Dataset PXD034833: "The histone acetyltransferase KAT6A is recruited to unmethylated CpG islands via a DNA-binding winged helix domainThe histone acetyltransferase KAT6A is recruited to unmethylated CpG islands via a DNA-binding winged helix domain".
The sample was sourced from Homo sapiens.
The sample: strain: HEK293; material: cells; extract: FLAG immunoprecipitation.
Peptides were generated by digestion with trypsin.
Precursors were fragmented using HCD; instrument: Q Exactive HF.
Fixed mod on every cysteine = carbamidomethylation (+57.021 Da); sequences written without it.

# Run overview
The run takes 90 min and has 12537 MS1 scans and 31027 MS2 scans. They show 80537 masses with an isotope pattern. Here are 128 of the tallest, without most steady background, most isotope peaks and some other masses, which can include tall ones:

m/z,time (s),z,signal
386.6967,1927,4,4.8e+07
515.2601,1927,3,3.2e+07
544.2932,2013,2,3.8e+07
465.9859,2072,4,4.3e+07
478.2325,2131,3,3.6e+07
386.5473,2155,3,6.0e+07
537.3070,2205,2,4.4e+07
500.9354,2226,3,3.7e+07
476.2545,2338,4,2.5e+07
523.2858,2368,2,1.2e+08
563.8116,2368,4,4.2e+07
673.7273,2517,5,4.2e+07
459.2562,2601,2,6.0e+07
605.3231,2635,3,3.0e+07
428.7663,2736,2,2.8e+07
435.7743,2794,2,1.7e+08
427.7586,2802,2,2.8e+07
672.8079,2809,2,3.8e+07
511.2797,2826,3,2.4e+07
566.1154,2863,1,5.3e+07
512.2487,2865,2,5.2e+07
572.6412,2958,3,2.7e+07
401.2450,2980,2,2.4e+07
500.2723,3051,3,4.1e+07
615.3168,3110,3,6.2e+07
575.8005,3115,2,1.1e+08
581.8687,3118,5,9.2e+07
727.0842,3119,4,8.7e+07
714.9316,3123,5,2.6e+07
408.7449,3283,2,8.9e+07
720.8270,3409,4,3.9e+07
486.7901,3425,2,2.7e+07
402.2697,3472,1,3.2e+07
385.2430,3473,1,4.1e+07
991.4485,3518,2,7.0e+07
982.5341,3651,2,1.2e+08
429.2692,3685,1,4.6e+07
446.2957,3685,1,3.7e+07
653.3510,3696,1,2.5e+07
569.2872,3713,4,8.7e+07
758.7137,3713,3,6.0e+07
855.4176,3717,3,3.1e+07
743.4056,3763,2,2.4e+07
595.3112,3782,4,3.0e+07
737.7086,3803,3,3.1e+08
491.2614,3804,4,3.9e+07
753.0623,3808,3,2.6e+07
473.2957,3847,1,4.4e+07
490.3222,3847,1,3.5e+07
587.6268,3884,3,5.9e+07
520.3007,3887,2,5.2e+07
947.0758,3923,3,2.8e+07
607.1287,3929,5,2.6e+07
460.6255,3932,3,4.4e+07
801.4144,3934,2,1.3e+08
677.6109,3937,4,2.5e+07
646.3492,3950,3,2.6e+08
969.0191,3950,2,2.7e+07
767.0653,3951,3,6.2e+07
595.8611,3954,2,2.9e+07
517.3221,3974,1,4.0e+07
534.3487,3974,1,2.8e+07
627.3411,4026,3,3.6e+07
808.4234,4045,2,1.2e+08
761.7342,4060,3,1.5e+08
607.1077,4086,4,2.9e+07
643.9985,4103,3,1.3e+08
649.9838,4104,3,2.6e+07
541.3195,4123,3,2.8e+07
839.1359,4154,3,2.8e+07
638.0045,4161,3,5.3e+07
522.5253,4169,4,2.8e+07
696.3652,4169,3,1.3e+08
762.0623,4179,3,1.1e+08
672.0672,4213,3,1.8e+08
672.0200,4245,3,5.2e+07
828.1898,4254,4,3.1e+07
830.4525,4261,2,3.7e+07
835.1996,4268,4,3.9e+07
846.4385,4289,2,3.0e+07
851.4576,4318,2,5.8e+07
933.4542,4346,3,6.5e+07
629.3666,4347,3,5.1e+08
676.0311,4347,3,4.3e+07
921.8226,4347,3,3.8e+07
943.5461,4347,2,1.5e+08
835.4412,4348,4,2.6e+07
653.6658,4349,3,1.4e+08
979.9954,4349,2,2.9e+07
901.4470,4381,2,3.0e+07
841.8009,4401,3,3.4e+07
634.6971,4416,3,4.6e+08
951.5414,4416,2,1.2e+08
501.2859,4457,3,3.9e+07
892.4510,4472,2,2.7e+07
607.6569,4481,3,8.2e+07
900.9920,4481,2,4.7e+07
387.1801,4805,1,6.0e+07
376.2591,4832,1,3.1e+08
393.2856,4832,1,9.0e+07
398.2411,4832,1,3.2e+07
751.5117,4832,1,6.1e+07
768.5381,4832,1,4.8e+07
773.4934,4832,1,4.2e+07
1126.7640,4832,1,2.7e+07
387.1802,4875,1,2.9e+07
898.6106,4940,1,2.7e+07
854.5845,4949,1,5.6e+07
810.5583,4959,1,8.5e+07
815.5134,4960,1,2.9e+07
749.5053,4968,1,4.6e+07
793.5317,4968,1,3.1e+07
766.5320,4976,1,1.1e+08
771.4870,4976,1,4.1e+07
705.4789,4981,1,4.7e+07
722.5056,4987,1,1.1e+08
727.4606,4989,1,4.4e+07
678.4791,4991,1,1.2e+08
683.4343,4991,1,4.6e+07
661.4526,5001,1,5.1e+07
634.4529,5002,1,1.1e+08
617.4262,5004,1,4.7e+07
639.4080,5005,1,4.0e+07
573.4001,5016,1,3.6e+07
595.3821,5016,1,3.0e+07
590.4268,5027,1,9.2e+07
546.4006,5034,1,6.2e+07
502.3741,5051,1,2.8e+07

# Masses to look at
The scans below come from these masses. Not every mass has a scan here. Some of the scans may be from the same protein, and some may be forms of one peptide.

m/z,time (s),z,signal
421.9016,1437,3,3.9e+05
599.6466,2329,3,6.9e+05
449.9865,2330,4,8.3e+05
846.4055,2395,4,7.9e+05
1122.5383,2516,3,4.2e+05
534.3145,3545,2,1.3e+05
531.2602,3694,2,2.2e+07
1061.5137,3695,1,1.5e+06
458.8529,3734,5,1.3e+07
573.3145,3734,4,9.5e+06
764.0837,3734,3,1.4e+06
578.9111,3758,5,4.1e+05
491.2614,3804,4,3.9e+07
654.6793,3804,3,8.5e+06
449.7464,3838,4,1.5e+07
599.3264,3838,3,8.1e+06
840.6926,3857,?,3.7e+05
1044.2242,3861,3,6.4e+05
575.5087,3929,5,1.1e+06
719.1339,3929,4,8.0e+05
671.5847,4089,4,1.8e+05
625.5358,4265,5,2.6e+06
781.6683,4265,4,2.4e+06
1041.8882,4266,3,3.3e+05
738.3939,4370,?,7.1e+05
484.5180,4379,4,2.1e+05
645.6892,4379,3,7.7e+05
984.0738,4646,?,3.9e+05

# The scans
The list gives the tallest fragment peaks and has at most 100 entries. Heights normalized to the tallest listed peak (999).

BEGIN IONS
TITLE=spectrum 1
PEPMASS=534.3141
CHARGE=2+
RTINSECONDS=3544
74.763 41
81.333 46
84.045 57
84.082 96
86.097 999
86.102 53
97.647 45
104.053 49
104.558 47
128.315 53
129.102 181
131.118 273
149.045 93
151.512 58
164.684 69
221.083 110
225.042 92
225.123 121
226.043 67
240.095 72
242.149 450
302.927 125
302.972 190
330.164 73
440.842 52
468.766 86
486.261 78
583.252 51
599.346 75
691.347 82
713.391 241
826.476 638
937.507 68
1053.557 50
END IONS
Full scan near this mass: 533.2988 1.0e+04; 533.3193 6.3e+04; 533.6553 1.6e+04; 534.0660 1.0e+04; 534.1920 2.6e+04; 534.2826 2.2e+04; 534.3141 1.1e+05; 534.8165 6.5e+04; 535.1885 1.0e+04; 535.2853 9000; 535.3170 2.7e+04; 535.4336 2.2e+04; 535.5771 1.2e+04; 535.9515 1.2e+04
Peak labels:
* 330.164 = y3 +PVD
* 486.261 = y4 +R
* 599.346 = y5 +L
* 713.391 = y6 +N
* 826.476 = y7 +L
* 242.149 = b2 +LQ
* 937.507 = y8-17
* 468.766 = y8-18(2+)
* 225.123 = b2-17
* 84.045 = Q-17 immonium
* 86.097 = L/I immonium
Best hit: LQLNLRPVD
Confidence in the match: 99%
From: Histone acetyltransferase KAT6A (KAT6A, Q92794)

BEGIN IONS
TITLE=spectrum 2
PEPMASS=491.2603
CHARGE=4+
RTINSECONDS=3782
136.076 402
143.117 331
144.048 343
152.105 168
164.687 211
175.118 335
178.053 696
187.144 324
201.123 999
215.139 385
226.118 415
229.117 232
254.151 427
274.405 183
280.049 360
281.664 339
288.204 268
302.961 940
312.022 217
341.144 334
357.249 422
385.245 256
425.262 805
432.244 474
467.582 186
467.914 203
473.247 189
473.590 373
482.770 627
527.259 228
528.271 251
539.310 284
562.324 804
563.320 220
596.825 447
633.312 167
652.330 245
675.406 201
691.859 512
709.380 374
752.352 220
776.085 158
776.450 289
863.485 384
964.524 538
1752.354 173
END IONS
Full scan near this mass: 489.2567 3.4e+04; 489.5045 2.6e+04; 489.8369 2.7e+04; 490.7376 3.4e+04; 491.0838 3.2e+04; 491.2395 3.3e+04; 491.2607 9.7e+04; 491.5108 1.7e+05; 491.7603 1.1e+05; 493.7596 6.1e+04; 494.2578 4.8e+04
Peak labels:
* 175.118 = y1 +R
* 288.204 = y2 +L
* 425.262 = y3 +H
* 562.324 = y4 +H
* 281.664 = y4(2+)
* 675.406 = y5 +L
* 776.450 = y6 +T
* 863.485 = y7 +S
* 432.244 = y7(2+)
* 964.524 = y8 +T
* 482.770 = y8(2+)
* 539.310 = y9(2+) +I
* 596.825 = y10(2+) +D
* 709.380 = y12(2+) +PQ
* 215.139 = b2 +LT
* 385.245 = b4 +GI
* 652.330 = y11-17(2+)
* 254.151 = b3-18
* 527.259 = b5-18
* 187.144 = a2
* 357.249 = a4
* 201.123 = internal DI-28
* 226.118 = internal PQ
* 229.117 = internal DI
* 341.144 = internal PQD
Best hit: LTGICPQDITSTLHHLR
Confidence in the match: 99%
From: Histone acetyltransferase KAT6A (KAT6A, Q92794)

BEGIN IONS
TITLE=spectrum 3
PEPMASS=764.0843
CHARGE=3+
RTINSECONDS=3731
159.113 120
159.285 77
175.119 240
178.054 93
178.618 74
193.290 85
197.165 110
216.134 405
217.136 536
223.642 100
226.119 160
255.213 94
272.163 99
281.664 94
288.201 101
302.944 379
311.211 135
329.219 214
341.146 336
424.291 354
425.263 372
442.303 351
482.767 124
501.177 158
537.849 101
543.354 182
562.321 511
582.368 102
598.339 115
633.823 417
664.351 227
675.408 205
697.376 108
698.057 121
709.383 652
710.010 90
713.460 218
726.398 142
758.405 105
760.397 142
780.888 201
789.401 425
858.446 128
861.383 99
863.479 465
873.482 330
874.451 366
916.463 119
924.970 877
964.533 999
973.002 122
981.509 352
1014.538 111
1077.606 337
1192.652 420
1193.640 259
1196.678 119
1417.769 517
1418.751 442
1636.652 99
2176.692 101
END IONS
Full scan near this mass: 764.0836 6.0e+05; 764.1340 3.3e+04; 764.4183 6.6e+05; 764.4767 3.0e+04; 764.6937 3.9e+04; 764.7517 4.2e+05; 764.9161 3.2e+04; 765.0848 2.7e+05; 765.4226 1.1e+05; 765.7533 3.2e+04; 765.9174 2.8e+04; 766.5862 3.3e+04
Relative to scan 2, the neutral mass is about 328.22 Da heavier. Recurring here: scan 2's y3, y4, y4(2+), y5, y7, y8, y8(2+) and y12(2+). Moved by the same mass: that scan's b2 to 543.354 (b5 here), b4 to 713.460 (b7 here).
Peak labels:
* 175.119 = y1 +R
* 288.201 = y2 +L
* 425.263 = y3 +H
* 562.321 = y4 +H
* 281.664 = y4(2+)
* 675.408 = y5 +L
* 863.479 = y7 +ST
* 964.533 = y8 +T
* 482.767 = y8(2+)
* 1077.606 = y9 +I
* 1192.652 = y10 +D
* 1417.769 = y12 +PQ
* 709.383 = y12(2+)
* 789.401 = y13(2+) +C
* 874.451 = y15(2+) +GI
* 924.970 = y16(2+) +T
* 981.509 = y17(2+) +L
* 697.376 = y18(3+) +K
* 329.219 = b3 +LSK
* 442.303 = b4 +L
* 543.354 = b5 +T
* 713.460 = b7 +GI
* 873.482 = b8 +C
* 780.888 = y13-17(2+)
* 916.463 = y16-17(2+)
* 973.002 = y17-17(2+)
* 311.211 = b3-18
* 424.291 = b4-18
* 582.368 = b6-18
* 758.405 = prec-17(3+)
* 216.134 = internal SK
* 226.119 = internal PQ
* 272.163 = internal LTG
* 341.146 = internal PQD
* 501.177 = internal CPQD
Best hit: LSKLTGICPQDITSTLHHLR
Confidence in the match: 99%
From: Histone acetyltransferase KAT6A (KAT6A, Q92794)

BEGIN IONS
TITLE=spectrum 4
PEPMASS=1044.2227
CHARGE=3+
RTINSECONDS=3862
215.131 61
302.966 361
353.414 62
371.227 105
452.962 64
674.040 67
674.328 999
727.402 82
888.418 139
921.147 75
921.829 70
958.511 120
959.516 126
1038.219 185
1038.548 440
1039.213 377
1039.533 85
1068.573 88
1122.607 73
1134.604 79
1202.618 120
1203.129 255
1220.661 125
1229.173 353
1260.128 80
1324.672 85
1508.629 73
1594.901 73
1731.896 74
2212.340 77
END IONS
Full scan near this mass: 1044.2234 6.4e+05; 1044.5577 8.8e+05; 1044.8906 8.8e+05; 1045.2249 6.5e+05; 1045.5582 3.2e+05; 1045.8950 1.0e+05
Peak labels:
* 674.328 = y5
* 888.418 = y7 +VD
* 1068.573 = y18(2+)
* 1202.618 = y20(2+) +HM
* 1260.128 = y21(2+) +D
* 371.227 = b3 +EKL
* 727.402 = b6 +IQD
* 1229.173 = b21(2+)
* 1220.661 = b21-17(2+)
* 1038.219 = prec-18(3+)
* 1038.548 = prec-17(3+)
* 1203.129 = y20(2+) 13C
Best hit: EKLIQDHMAKLQLNLRPVDVDPECLR
Confidence in the match: 60%
From: Histone acetyltransferase KAT6A (KAT6A, Q92794), if the peptide is right

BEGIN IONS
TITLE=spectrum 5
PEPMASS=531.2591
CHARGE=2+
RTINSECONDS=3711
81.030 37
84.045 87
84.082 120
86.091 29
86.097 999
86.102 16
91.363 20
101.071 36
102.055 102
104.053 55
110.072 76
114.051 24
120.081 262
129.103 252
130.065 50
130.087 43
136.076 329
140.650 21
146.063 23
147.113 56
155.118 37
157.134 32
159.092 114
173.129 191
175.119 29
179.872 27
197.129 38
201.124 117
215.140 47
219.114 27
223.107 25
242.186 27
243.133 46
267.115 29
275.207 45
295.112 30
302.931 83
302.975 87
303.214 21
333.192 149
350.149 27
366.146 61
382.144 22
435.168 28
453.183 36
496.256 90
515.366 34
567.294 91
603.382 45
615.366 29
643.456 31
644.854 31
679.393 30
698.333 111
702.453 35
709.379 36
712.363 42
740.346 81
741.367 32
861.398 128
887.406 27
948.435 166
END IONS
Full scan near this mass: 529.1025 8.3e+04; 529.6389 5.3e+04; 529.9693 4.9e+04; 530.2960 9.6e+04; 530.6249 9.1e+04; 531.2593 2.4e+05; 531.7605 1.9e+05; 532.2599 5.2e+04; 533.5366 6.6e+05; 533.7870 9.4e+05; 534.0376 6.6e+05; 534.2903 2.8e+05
Peak labels:
* 147.113 = y1 +K
* 333.192 = y2 +W
* 496.256 = y3 +Y
* 567.294 = y4 +A
* 698.333 = y5 +M
* 861.398 = y6 +Y
* 948.435 = y7 +S
* 201.124 = b2 +LS
* 129.103 = y1-18
* 130.087 = y1-17
* 173.129 = a2
* 267.115 = internal YM-28
* 295.112 = internal YM
* 350.149 = internal YW
* 366.146 = internal YMA
* 382.144 = internal SYM
* 453.183 = internal SYMA
* 84.082 = K-17 immonium
* 86.097 = L/I immonium
* 104.053 = M immonium
* 136.076 = Y immonium
* 159.092 = W immonium
Best hit: LSYMAYWK
Confidence in the match: 99%
From: Histone acetyltransferase KAT6A (KAT6A, Q92794)

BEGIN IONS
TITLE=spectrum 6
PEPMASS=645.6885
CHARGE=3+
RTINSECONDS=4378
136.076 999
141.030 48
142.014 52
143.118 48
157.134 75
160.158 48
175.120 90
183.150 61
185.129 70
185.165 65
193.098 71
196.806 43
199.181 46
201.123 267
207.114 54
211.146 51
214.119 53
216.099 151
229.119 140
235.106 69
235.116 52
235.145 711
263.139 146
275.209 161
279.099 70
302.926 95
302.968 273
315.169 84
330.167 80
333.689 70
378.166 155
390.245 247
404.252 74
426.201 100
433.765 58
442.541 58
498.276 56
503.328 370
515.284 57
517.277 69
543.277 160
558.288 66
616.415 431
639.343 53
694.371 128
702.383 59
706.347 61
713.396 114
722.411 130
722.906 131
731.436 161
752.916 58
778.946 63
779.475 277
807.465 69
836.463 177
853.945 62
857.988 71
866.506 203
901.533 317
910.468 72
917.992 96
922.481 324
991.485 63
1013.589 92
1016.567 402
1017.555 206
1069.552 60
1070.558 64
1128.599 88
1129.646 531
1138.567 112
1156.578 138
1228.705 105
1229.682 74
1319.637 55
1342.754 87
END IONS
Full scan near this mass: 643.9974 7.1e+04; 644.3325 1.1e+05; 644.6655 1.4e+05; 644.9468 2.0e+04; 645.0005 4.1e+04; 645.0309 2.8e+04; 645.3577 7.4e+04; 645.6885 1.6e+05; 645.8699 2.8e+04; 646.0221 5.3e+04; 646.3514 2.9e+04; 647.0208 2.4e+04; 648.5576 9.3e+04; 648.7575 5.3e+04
Peak labels:
* 175.120 = y1 +R
* 390.245 = y3 +SK
* 503.328 = y4 +L
* 616.415 = y5 +L
* 779.475 = y6 +Y
* 866.506 = y7 +S
* 433.765 = y7(2+)
* 1013.589 = y8 +F
* 1128.599 = y9 +D
* 857.988 = y14(2+)
* 694.371 = b6
* 807.465 = b7 +I
* 922.481 = b8 +D
* 1069.552 = b9 +F
* 1156.578 = b10 +S
* 1319.637 = b11 +Y
* 1138.567 = b10-18
* 193.098 = a2
* 136.076 = Y immonium
* 1070.558 = b9 13C
Best hit: GYGRFLIDFSYLLSKR
Confidence in the match: 99%
From: Histone acetyltransferase KAT6A (KAT6A, Q92794)

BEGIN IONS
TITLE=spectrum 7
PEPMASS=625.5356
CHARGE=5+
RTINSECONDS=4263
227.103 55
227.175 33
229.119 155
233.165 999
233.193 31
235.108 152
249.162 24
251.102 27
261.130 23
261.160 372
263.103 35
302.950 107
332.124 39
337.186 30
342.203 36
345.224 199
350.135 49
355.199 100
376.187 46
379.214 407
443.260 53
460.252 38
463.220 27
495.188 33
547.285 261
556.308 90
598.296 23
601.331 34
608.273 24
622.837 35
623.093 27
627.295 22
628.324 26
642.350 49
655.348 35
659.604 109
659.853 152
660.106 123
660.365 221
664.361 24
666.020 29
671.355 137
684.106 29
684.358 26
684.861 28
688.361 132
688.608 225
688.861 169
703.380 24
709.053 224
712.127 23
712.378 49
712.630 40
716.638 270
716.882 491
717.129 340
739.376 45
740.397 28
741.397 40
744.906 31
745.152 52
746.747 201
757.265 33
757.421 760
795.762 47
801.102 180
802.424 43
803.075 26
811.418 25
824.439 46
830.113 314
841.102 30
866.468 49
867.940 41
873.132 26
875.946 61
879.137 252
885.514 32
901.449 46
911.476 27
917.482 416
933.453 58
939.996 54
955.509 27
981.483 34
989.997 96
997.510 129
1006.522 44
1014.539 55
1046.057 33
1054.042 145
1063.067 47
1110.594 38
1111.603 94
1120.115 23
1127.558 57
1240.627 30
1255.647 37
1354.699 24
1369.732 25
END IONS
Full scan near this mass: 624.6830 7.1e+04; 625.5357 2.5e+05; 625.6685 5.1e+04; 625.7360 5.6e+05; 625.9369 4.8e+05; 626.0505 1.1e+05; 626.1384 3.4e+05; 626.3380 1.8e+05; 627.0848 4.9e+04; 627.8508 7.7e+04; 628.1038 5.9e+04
Peak labels:
* 345.224 = y3 +LGR
* 460.252 = y4 +D
* 547.285 = y5 +S
* 660.365 = y6 +L
* 757.421 = y7 +P
* 379.214 = y7(2+)
* 885.514 = y8 +K
* 443.260 = y8(2+)
* 1014.539 = y9 +E
* 1111.603 = y10 +P
* 556.308 = y10(2+)
* 1255.647 = y12 +GS
* 628.324 = y12(2+)
* 642.350 = y18(3+)
* 1006.522 = y19(2+) +S
* 671.355 = y19(3+)
* 1063.067 = y20(2+) +L
* 709.053 = y20(3+)
* 746.747 = y21(3+) +L
* 801.102 = y22(3+) +Y
* 830.113 = y23(3+) +S
* 879.137 = y24(3+) +F
* 917.482 = y25(3+) +D
* 261.160 = b2 +FL
* 664.361 = b11(2+)
* 740.397 = y7-17
* 655.348 = y13-17(2+)
* 997.510 = y19-18(2+)
* 1110.594 = y21-18(2+)
* 233.165 = a2
* 227.103 = internal PE
* 227.175 = internal LI
* 229.119 = internal ID
* 235.108 = internal FS
* 251.102 = internal SY
* 263.103 = internal DF
* 332.124 = internal DFS-18
* 337.186 = internal PEK-18
* 342.203 = internal LID
* 350.135 = internal DFS
* 355.199 = internal PEK
* 376.187 = internal IDF
* 463.220 = internal IDFS
Best hit: FLIDFSYLLSKREGQAGSPEKPLSDLGR
Confidence in the match: 99%
From: Histone acetyltransferase KAT6A (KAT6A, Q92794)

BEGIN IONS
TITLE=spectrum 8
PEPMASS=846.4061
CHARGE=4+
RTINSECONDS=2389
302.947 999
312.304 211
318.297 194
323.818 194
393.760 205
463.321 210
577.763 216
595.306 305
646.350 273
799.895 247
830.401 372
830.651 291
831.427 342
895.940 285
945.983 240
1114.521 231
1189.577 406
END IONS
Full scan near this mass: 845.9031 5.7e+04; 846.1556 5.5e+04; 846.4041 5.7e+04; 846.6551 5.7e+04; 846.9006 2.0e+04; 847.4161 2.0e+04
Peak labels:
* 646.350 = y6
* 1189.577 = y11
* 595.306 = y11(2+)
* 831.427 = y15(2+)
* 895.940 = y16(2+) +E
* 577.763 = b10(2+)
Best hit: SVSHENKEQDSYSVESEKKPEVM[Oxidation]APVSSTR as its M+2 isotope
Confidence in the match: 60%
From: Histone acetyltransferase KAT6A (KAT6A, Q92794), if the peptide is right

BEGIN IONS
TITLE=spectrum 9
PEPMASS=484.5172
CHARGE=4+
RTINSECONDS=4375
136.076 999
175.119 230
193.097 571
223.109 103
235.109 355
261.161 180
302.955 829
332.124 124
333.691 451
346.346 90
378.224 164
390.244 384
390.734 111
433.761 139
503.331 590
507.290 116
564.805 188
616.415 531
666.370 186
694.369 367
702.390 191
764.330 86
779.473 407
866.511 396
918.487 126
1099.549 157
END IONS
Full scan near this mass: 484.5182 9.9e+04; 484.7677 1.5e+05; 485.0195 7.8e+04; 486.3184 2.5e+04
Same neutral mass as scan 6, at another charge and at about the same time. Shared peaks include that scan's b6, y1, y3, y4, y5, y6, y7 and y7(2+).
Peak labels:
* 175.119 = y1 +R
* 390.244 = y3 +SK
* 503.331 = y4 +L
* 616.415 = y5 +L
* 779.473 = y6 +Y
* 866.511 = y7 +S
* 433.761 = y7(2+)
* 507.290 = y8(2+) +F
* 564.805 = y9(2+) +D
* 694.369 = b6
* 193.097 = a2
* 666.370 = a6
* 235.109 = internal FS
* 261.161 = internal FL
* 136.076 = Y immonium
Best hit: GYGRFLIDFSYLLSKR
Confidence in the match: 99%
From: Histone acetyltransferase KAT6A (KAT6A, Q92794)

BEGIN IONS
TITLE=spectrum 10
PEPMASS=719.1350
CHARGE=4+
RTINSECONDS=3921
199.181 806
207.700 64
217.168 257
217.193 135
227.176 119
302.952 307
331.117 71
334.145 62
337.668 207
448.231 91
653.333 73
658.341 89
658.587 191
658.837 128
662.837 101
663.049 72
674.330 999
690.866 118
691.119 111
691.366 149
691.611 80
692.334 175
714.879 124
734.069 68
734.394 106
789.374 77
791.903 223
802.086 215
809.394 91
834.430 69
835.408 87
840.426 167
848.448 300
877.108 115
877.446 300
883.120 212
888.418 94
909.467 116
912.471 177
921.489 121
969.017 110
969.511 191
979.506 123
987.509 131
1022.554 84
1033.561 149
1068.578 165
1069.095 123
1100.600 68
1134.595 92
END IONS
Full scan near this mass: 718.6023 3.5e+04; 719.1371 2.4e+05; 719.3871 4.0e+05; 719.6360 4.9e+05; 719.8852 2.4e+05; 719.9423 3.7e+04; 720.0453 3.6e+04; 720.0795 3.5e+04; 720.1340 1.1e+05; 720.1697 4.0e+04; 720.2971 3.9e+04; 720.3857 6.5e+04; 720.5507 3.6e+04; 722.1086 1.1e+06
Peak labels:
* 448.231 = y3 +CLR
* 674.330 = y5 +PE
* 337.668 = y5(2+)
* 888.418 = y7 +VD
* 791.903 = y13(2+)
* 848.448 = y14(2+) +L
* 912.471 = y15(2+) +Q
* 969.017 = y16(2+) +L
* 1068.578 = y18(2+) +AK
* 802.086 = y20(3+) +HM
* 840.426 = y21(3+) +D
* 883.120 = y22(3+) +Q
* 690.866 = y23(4+) +I
* 227.176 = b2 +LI
* 809.394 = b7
* 1100.600 = b19(2+)
* 734.069 = b19(3+)
* 1033.561 = b9-17
* 199.181 = a2
* 714.879 = prec-17(4+)
* 691.119 = y23(4+) 13C
* 691.366 = y23(4+) 13C2
* 691.611 = y23(4+) 13C3
* 969.511 = y16(2+) 13C
Best hit: LIQDHMAKLQLNLRPVDVDPECLR
Confidence in the match: 99%
From: Histone acetyltransferase KAT6A (KAT6A, Q92794)

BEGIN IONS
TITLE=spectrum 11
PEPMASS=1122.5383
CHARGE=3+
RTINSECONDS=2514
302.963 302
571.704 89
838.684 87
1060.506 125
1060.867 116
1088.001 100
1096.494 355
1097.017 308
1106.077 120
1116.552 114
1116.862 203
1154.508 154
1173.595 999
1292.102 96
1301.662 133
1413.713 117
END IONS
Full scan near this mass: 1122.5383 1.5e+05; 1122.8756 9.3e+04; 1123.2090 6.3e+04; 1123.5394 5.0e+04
Peak labels:
* 1173.595 = y11
* 1292.102 = y23(2+)
* 1154.508 = b10
* 1096.494 = b19(2+)
* 1088.001 = b19-17(2+)
Best hit: SVSHENKEQDSYSVESEKKPEVMAPVSSTR as its M+1 isotope
Confidence in the match: 60%
From: Histone acetyltransferase KAT6A (KAT6A, Q92794), if the peptide is right

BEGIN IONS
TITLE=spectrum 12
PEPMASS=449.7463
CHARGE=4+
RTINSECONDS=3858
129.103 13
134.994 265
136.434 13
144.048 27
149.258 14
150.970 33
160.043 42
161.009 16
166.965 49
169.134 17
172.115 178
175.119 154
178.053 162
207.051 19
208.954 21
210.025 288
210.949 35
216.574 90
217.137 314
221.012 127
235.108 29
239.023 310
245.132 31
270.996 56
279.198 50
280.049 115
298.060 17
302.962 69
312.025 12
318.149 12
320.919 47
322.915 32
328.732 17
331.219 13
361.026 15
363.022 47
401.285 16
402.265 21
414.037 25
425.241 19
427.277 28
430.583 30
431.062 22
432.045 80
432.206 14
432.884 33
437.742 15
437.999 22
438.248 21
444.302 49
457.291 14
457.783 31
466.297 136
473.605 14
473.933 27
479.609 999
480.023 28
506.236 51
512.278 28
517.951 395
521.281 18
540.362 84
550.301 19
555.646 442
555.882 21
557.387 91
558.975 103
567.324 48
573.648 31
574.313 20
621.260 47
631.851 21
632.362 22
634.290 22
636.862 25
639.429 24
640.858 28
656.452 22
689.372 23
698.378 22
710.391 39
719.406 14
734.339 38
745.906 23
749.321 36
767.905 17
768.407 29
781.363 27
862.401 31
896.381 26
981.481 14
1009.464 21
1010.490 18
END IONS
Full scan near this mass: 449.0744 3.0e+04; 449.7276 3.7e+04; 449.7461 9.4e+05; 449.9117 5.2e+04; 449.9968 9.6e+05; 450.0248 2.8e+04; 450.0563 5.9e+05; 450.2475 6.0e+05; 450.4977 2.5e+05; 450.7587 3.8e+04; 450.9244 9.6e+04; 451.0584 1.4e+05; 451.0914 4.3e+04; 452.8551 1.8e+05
Peak labels:
* 175.119 = y1 +R
* 331.219 = y2 +R
* 444.302 = y3 +I
* 557.387 = y4 +I
* 279.198 = y4(2+)
* 656.452 = y5 +V
* 328.732 = y5(2+)
* 402.265 = y6(2+) +F
* 466.297 = y7(2+) +Q
* 567.324 = y9(2+) +SD
* 430.583 = y10(3+) +R
* 479.609 = y11(3+) +F
* 517.951 = y12(3+) +D
* 555.646 = y13(3+) +L
* 245.132 = b2 +ML
* 427.277 = y3-17
* 540.362 = y4-17
* 639.429 = y5-17
* 457.783 = y7-17(2+)
* 636.862 = y10-17(2+)
* 710.391 = y11-17(2+)
* 767.905 = y12-17(2+)
* 217.137 = a2
* 506.236 = internal DFRS
* 768.407 = y12-17(2+) 13C
Best hit: MLDFRSDQFVIIRR
Confidence in the match: 99%
From: Histone acetyltransferase KAT6A (KAT6A, Q92794)

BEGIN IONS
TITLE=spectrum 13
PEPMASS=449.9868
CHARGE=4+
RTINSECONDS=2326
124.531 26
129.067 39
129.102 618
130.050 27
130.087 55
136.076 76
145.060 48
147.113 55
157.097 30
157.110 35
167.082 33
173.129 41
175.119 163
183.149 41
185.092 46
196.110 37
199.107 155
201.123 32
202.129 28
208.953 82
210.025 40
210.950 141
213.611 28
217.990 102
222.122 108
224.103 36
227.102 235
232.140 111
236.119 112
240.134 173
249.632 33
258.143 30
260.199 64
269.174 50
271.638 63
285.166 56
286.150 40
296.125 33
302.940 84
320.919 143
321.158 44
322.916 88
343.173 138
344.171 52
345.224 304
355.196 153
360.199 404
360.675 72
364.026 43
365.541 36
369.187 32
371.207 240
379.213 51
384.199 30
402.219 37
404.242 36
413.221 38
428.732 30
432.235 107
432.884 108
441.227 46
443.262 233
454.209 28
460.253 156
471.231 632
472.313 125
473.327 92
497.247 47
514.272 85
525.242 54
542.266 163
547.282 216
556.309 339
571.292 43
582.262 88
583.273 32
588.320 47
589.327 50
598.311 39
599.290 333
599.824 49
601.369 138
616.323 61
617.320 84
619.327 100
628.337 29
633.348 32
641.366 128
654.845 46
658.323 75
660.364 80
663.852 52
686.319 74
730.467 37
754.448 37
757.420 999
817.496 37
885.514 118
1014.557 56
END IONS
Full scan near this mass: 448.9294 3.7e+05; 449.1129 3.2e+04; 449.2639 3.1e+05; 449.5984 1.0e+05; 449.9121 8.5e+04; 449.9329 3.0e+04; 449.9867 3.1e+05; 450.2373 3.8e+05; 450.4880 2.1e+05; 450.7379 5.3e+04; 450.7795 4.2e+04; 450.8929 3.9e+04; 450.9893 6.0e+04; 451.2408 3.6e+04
Against scan 7, this peptide measures about 1326.72 Da lighter. Shared peaks include scan 7's y6, y7, y7(2+), y8, y8(2+), y9, y10(2+) and y12(2+).
Peak labels:
* 175.119 = y1 +R
* 232.140 = y2 +G
* 345.224 = y3 +L
* 460.253 = y4 +D
* 547.282 = y5 +S
* 660.364 = y6 +L
* 757.420 = y7 +P
* 379.213 = y7(2+)
* 885.514 = y8 +K
* 443.262 = y8(2+)
* 1014.557 = y9 +E
* 556.309 = y10(2+) +P
* 371.207 = y10(3+)
* 599.824 = y11(2+) +S
* 628.337 = y12(2+) +G
* 663.852 = y13(2+) +A
* 286.150 = b2 +RE
* 343.173 = b3 +G
* 471.231 = b4 +Q
* 236.119 = b4(2+)
* 542.266 = b5 +A
* 271.638 = b5(2+)
* 599.290 = b6 +G
* 686.319 = b7 +S
* 157.110 = y1-18
* 619.327 = y12-18(2+)
* 654.845 = y13-18(2+)
* 454.209 = b4-17
* 525.242 = b5-17
* 582.262 = b6-17
* 617.320 = b12-17(2+)
* 514.272 = a5
* 571.292 = a6
* 658.323 = a7
* 129.067 = internal AG
* 145.060 = internal GS
* 157.097 = internal SP-28
* 167.082 = internal SP-18
* 173.129 = internal LS-28
* 185.092 = internal SP
* 199.107 = internal PE-28
* 201.123 = internal LS
* 227.102 = internal PE
* 240.134 = internal EK-18
* 258.143 = internal EK
* 355.196 = internal PEK
Best hit: REGQAGSPEKPLSDLGR
Confidence in the match: 99%
From: Histone acetyltransferase KAT6A (KAT6A, Q92794) (or a close relative)

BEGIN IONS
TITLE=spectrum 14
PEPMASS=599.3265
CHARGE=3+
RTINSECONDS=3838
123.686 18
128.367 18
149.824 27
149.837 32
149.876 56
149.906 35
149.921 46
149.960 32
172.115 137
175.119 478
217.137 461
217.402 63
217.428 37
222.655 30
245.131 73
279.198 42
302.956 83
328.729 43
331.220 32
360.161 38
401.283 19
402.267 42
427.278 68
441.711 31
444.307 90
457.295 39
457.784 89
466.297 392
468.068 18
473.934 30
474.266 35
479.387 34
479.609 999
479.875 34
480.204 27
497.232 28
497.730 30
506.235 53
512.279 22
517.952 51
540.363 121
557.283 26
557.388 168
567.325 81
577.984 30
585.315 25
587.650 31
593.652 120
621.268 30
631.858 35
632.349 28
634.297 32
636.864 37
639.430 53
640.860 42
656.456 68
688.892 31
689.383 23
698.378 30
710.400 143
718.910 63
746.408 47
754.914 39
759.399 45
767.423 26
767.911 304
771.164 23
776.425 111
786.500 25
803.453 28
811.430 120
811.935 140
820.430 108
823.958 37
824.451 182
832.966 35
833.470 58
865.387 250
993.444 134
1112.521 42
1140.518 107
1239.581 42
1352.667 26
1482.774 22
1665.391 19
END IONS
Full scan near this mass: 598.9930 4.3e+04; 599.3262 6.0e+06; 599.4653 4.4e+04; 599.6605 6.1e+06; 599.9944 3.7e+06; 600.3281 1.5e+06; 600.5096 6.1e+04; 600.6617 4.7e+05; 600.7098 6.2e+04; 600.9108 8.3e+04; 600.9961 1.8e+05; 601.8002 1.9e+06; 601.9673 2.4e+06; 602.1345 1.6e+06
The same neutral mass as scan 12, in a different charge state and at about the same time. Shared peaks include that scan's y4(2+), y5, y5(2+), y6(2+), y7(2+), y9(2+), y11(3+) and y12(3+).
Peak labels:
* 175.119 = y1 +R
* 331.220 = y2 +R
* 444.307 = y3 +I
* 222.655 = y3(2+)
* 557.388 = y4 +I
* 279.198 = y4(2+)
* 656.456 = y5 +V
* 328.729 = y5(2+)
* 402.267 = y6(2+) +F
* 466.297 = y7(2+) +Q
* 567.325 = y9(2+) +SD
* 718.910 = y11(2+) +FR
* 479.609 = y11(3+)
* 776.425 = y12(2+) +D
* 517.952 = y12(3+)
* 832.966 = y13(2+) +L
* 245.131 = b2 +ML
* 360.161 = b3 +D
* 865.387 = b7
* 993.444 = b8 +Q
* 497.232 = b8(2+)
* 1140.518 = b9 +F
* 1239.581 = b10 +V
* 1352.667 = b11 +I
* 811.430 = b13(2+) +IR
* 427.278 = y3-17
* 540.363 = y4-17
* 639.430 = y5-17
* 786.500 = y6-17
* 457.784 = y7-17(2+)
* 636.864 = y10-17(2+)
* 710.400 = y11-17(2+)
* 767.423 = y12-18(2+)
* 767.911 = y12-17(2+)
* 823.958 = y13-18(2+)
* 824.451 = y13-17(2+)
* 217.137 = a2
* 1112.521 = a9
* 593.652 = prec-17(3+)
* 506.235 = internal DFRS
* 497.730 = b8(2+) 13C
* 811.935 = b13(2+) 13C
* 833.470 = y13(2+) 13C
Best hit: MLDFRSDQFVIIRR
Confidence in the match: 99%
From: Histone acetyltransferase KAT6A (KAT6A, Q92794)

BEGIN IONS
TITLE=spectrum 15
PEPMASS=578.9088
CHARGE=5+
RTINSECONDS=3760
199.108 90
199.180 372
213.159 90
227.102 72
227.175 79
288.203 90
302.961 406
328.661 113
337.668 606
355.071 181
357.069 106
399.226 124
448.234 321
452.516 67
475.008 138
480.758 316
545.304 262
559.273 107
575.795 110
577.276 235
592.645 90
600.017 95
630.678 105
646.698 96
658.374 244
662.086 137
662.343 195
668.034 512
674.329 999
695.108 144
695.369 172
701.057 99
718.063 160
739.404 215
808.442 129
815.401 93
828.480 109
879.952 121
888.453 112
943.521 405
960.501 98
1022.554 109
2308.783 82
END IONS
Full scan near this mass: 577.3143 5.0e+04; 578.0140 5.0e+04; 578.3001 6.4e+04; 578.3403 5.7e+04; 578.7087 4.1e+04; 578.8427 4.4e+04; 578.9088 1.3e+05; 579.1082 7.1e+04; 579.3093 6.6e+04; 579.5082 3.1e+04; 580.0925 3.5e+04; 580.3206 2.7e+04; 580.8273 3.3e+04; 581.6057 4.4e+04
Peak labels:
* 288.203 = y2 +LR
* 448.234 = y3 +C
* 577.276 = y4 +E
* 674.329 = y5 +P
* 337.668 = y5(2+)
* 888.453 = y22(3+)
* 227.175 = b2 +LI
* 668.034 = b17(3+)
* 701.057 = b18(3+) +V
* 739.404 = b19(3+) +D
* 328.661 = y5-18(2+)
* 960.501 = y16-17(2+)
* 199.180 = a2
* 199.108 = internal PE-28
* 227.102 = internal PE
Best hit: LIQDHM[Oxidation]AKLQLNLRPVDVDPECLR as its M+1 isotope
Confidence in the match: 85%
From: Histone acetyltransferase KAT6A (KAT6A, Q92794)

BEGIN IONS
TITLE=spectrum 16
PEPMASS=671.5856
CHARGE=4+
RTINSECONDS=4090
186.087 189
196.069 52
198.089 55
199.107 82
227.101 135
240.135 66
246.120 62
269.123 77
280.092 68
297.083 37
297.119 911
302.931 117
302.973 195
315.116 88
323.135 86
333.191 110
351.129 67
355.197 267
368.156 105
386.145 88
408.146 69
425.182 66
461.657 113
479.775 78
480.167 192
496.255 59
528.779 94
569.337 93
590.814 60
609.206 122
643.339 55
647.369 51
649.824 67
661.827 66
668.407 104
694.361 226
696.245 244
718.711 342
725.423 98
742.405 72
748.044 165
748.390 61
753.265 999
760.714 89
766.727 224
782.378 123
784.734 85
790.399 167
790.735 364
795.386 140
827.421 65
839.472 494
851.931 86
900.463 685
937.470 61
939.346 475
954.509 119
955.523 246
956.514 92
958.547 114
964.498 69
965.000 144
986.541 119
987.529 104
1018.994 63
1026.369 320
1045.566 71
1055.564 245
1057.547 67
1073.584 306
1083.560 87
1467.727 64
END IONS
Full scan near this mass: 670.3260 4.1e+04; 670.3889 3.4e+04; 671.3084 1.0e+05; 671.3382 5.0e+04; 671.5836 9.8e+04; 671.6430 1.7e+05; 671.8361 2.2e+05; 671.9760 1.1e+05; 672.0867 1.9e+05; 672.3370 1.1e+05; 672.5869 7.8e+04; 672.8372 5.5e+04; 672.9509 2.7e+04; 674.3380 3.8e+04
Peak labels:
* 333.191 = y2 +WK
* 496.255 = y3 +Y
* 694.361 = y11(2+)
* 795.386 = y13(2+) +SD
* 851.931 = y14(2+) +L
* 900.463 = y15(2+) +P
* 964.498 = y16(2+) +K
* 643.339 = y16(3+)
* 718.711 = y18(3+) +PE
* 766.727 = y20(3+) +GS
* 790.399 = y21(3+) +A
* 297.119 = b3-18
* 368.156 = b4-18
* 425.182 = b5-18
* 355.197 = internal PEK
* 790.735 = y21(3+) 13C
* 965.000 = y16(2+) 13C
Best hit: EGQAGSPEKPLSDLGRLSYMAYWK
Confidence in the match: 90%
From: Histone acetyltransferase KAT6A (KAT6A, Q92794)

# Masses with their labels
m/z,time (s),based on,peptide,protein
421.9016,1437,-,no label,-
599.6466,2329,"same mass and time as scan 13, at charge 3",REGQAGSPEKPLSDLGR,KAT6A (or a close relative)
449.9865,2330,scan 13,REGQAGSPEKPLSDLGR,KAT6A (or a close relative)
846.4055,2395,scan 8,SVSHENKEQDSYSVESEKKPEVM[Oxidation]APVSSTR as its M+2 isotope (uncertain),"KAT6A, if the peptide is right"
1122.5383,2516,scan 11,SVSHENKEQDSYSVESEKKPEVMAPVSSTR as its M+1 isotope (uncertain),"KAT6A, if the peptide is right"
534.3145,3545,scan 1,LQLNLRPVD,KAT6A
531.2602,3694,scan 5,LSYMAYWK,KAT6A
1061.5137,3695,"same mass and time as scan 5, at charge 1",LSYMAYWK,KAT6A
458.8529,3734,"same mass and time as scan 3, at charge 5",LSKLTGICPQDITSTLHHLR,KAT6A
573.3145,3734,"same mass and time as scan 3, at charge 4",LSKLTGICPQDITSTLHHLR,KAT6A
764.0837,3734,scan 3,LSKLTGICPQDITSTLHHLR,KAT6A
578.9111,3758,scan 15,LIQDHM[Oxidation]AKLQLNLRPVDVDPECLR as its M+1 isotope,KAT6A
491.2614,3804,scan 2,LTGICPQDITSTLHHLR,KAT6A
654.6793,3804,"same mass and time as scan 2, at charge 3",LTGICPQDITSTLHHLR,KAT6A
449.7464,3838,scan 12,MLDFRSDQFVIIRR,KAT6A
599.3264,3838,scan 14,MLDFRSDQFVIIRR,KAT6A
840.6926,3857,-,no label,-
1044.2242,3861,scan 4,EKLIQDHMAKLQLNLRPVDVDPECLR (uncertain),"KAT6A, if the peptide is right"
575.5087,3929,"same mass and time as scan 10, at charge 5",LIQDHMAKLQLNLRPVDVDPECLR,KAT6A
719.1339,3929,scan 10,LIQDHMAKLQLNLRPVDVDPECLR,KAT6A
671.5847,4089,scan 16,EGQAGSPEKPLSDLGRLSYMAYWK,KAT6A
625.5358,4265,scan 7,FLIDFSYLLSKREGQAGSPEKPLSDLGR,KAT6A
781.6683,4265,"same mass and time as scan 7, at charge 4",FLIDFSYLLSKREGQAGSPEKPLSDLGR,KAT6A
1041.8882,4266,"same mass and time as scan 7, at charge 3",FLIDFSYLLSKREGQAGSPEKPLSDLGR,KAT6A
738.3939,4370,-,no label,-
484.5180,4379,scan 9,GYGRFLIDFSYLLSKR,KAT6A
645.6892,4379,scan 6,GYGRFLIDFSYLLSKR,KAT6A
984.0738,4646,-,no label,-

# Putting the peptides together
- Scans 1, 2, 3, 5, 6, 7, 9, 10, 12, 13, 14, 15 and 16: 10 peptides of Histone acetyltransferase KAT6A (KAT6A, Q92794). These scans cover residues 657-696, 716-749 and 752-775 of its 2004 residues. 1 of the peptides could also come from a close relative. Scans 4, 8 and 11 may belong here too.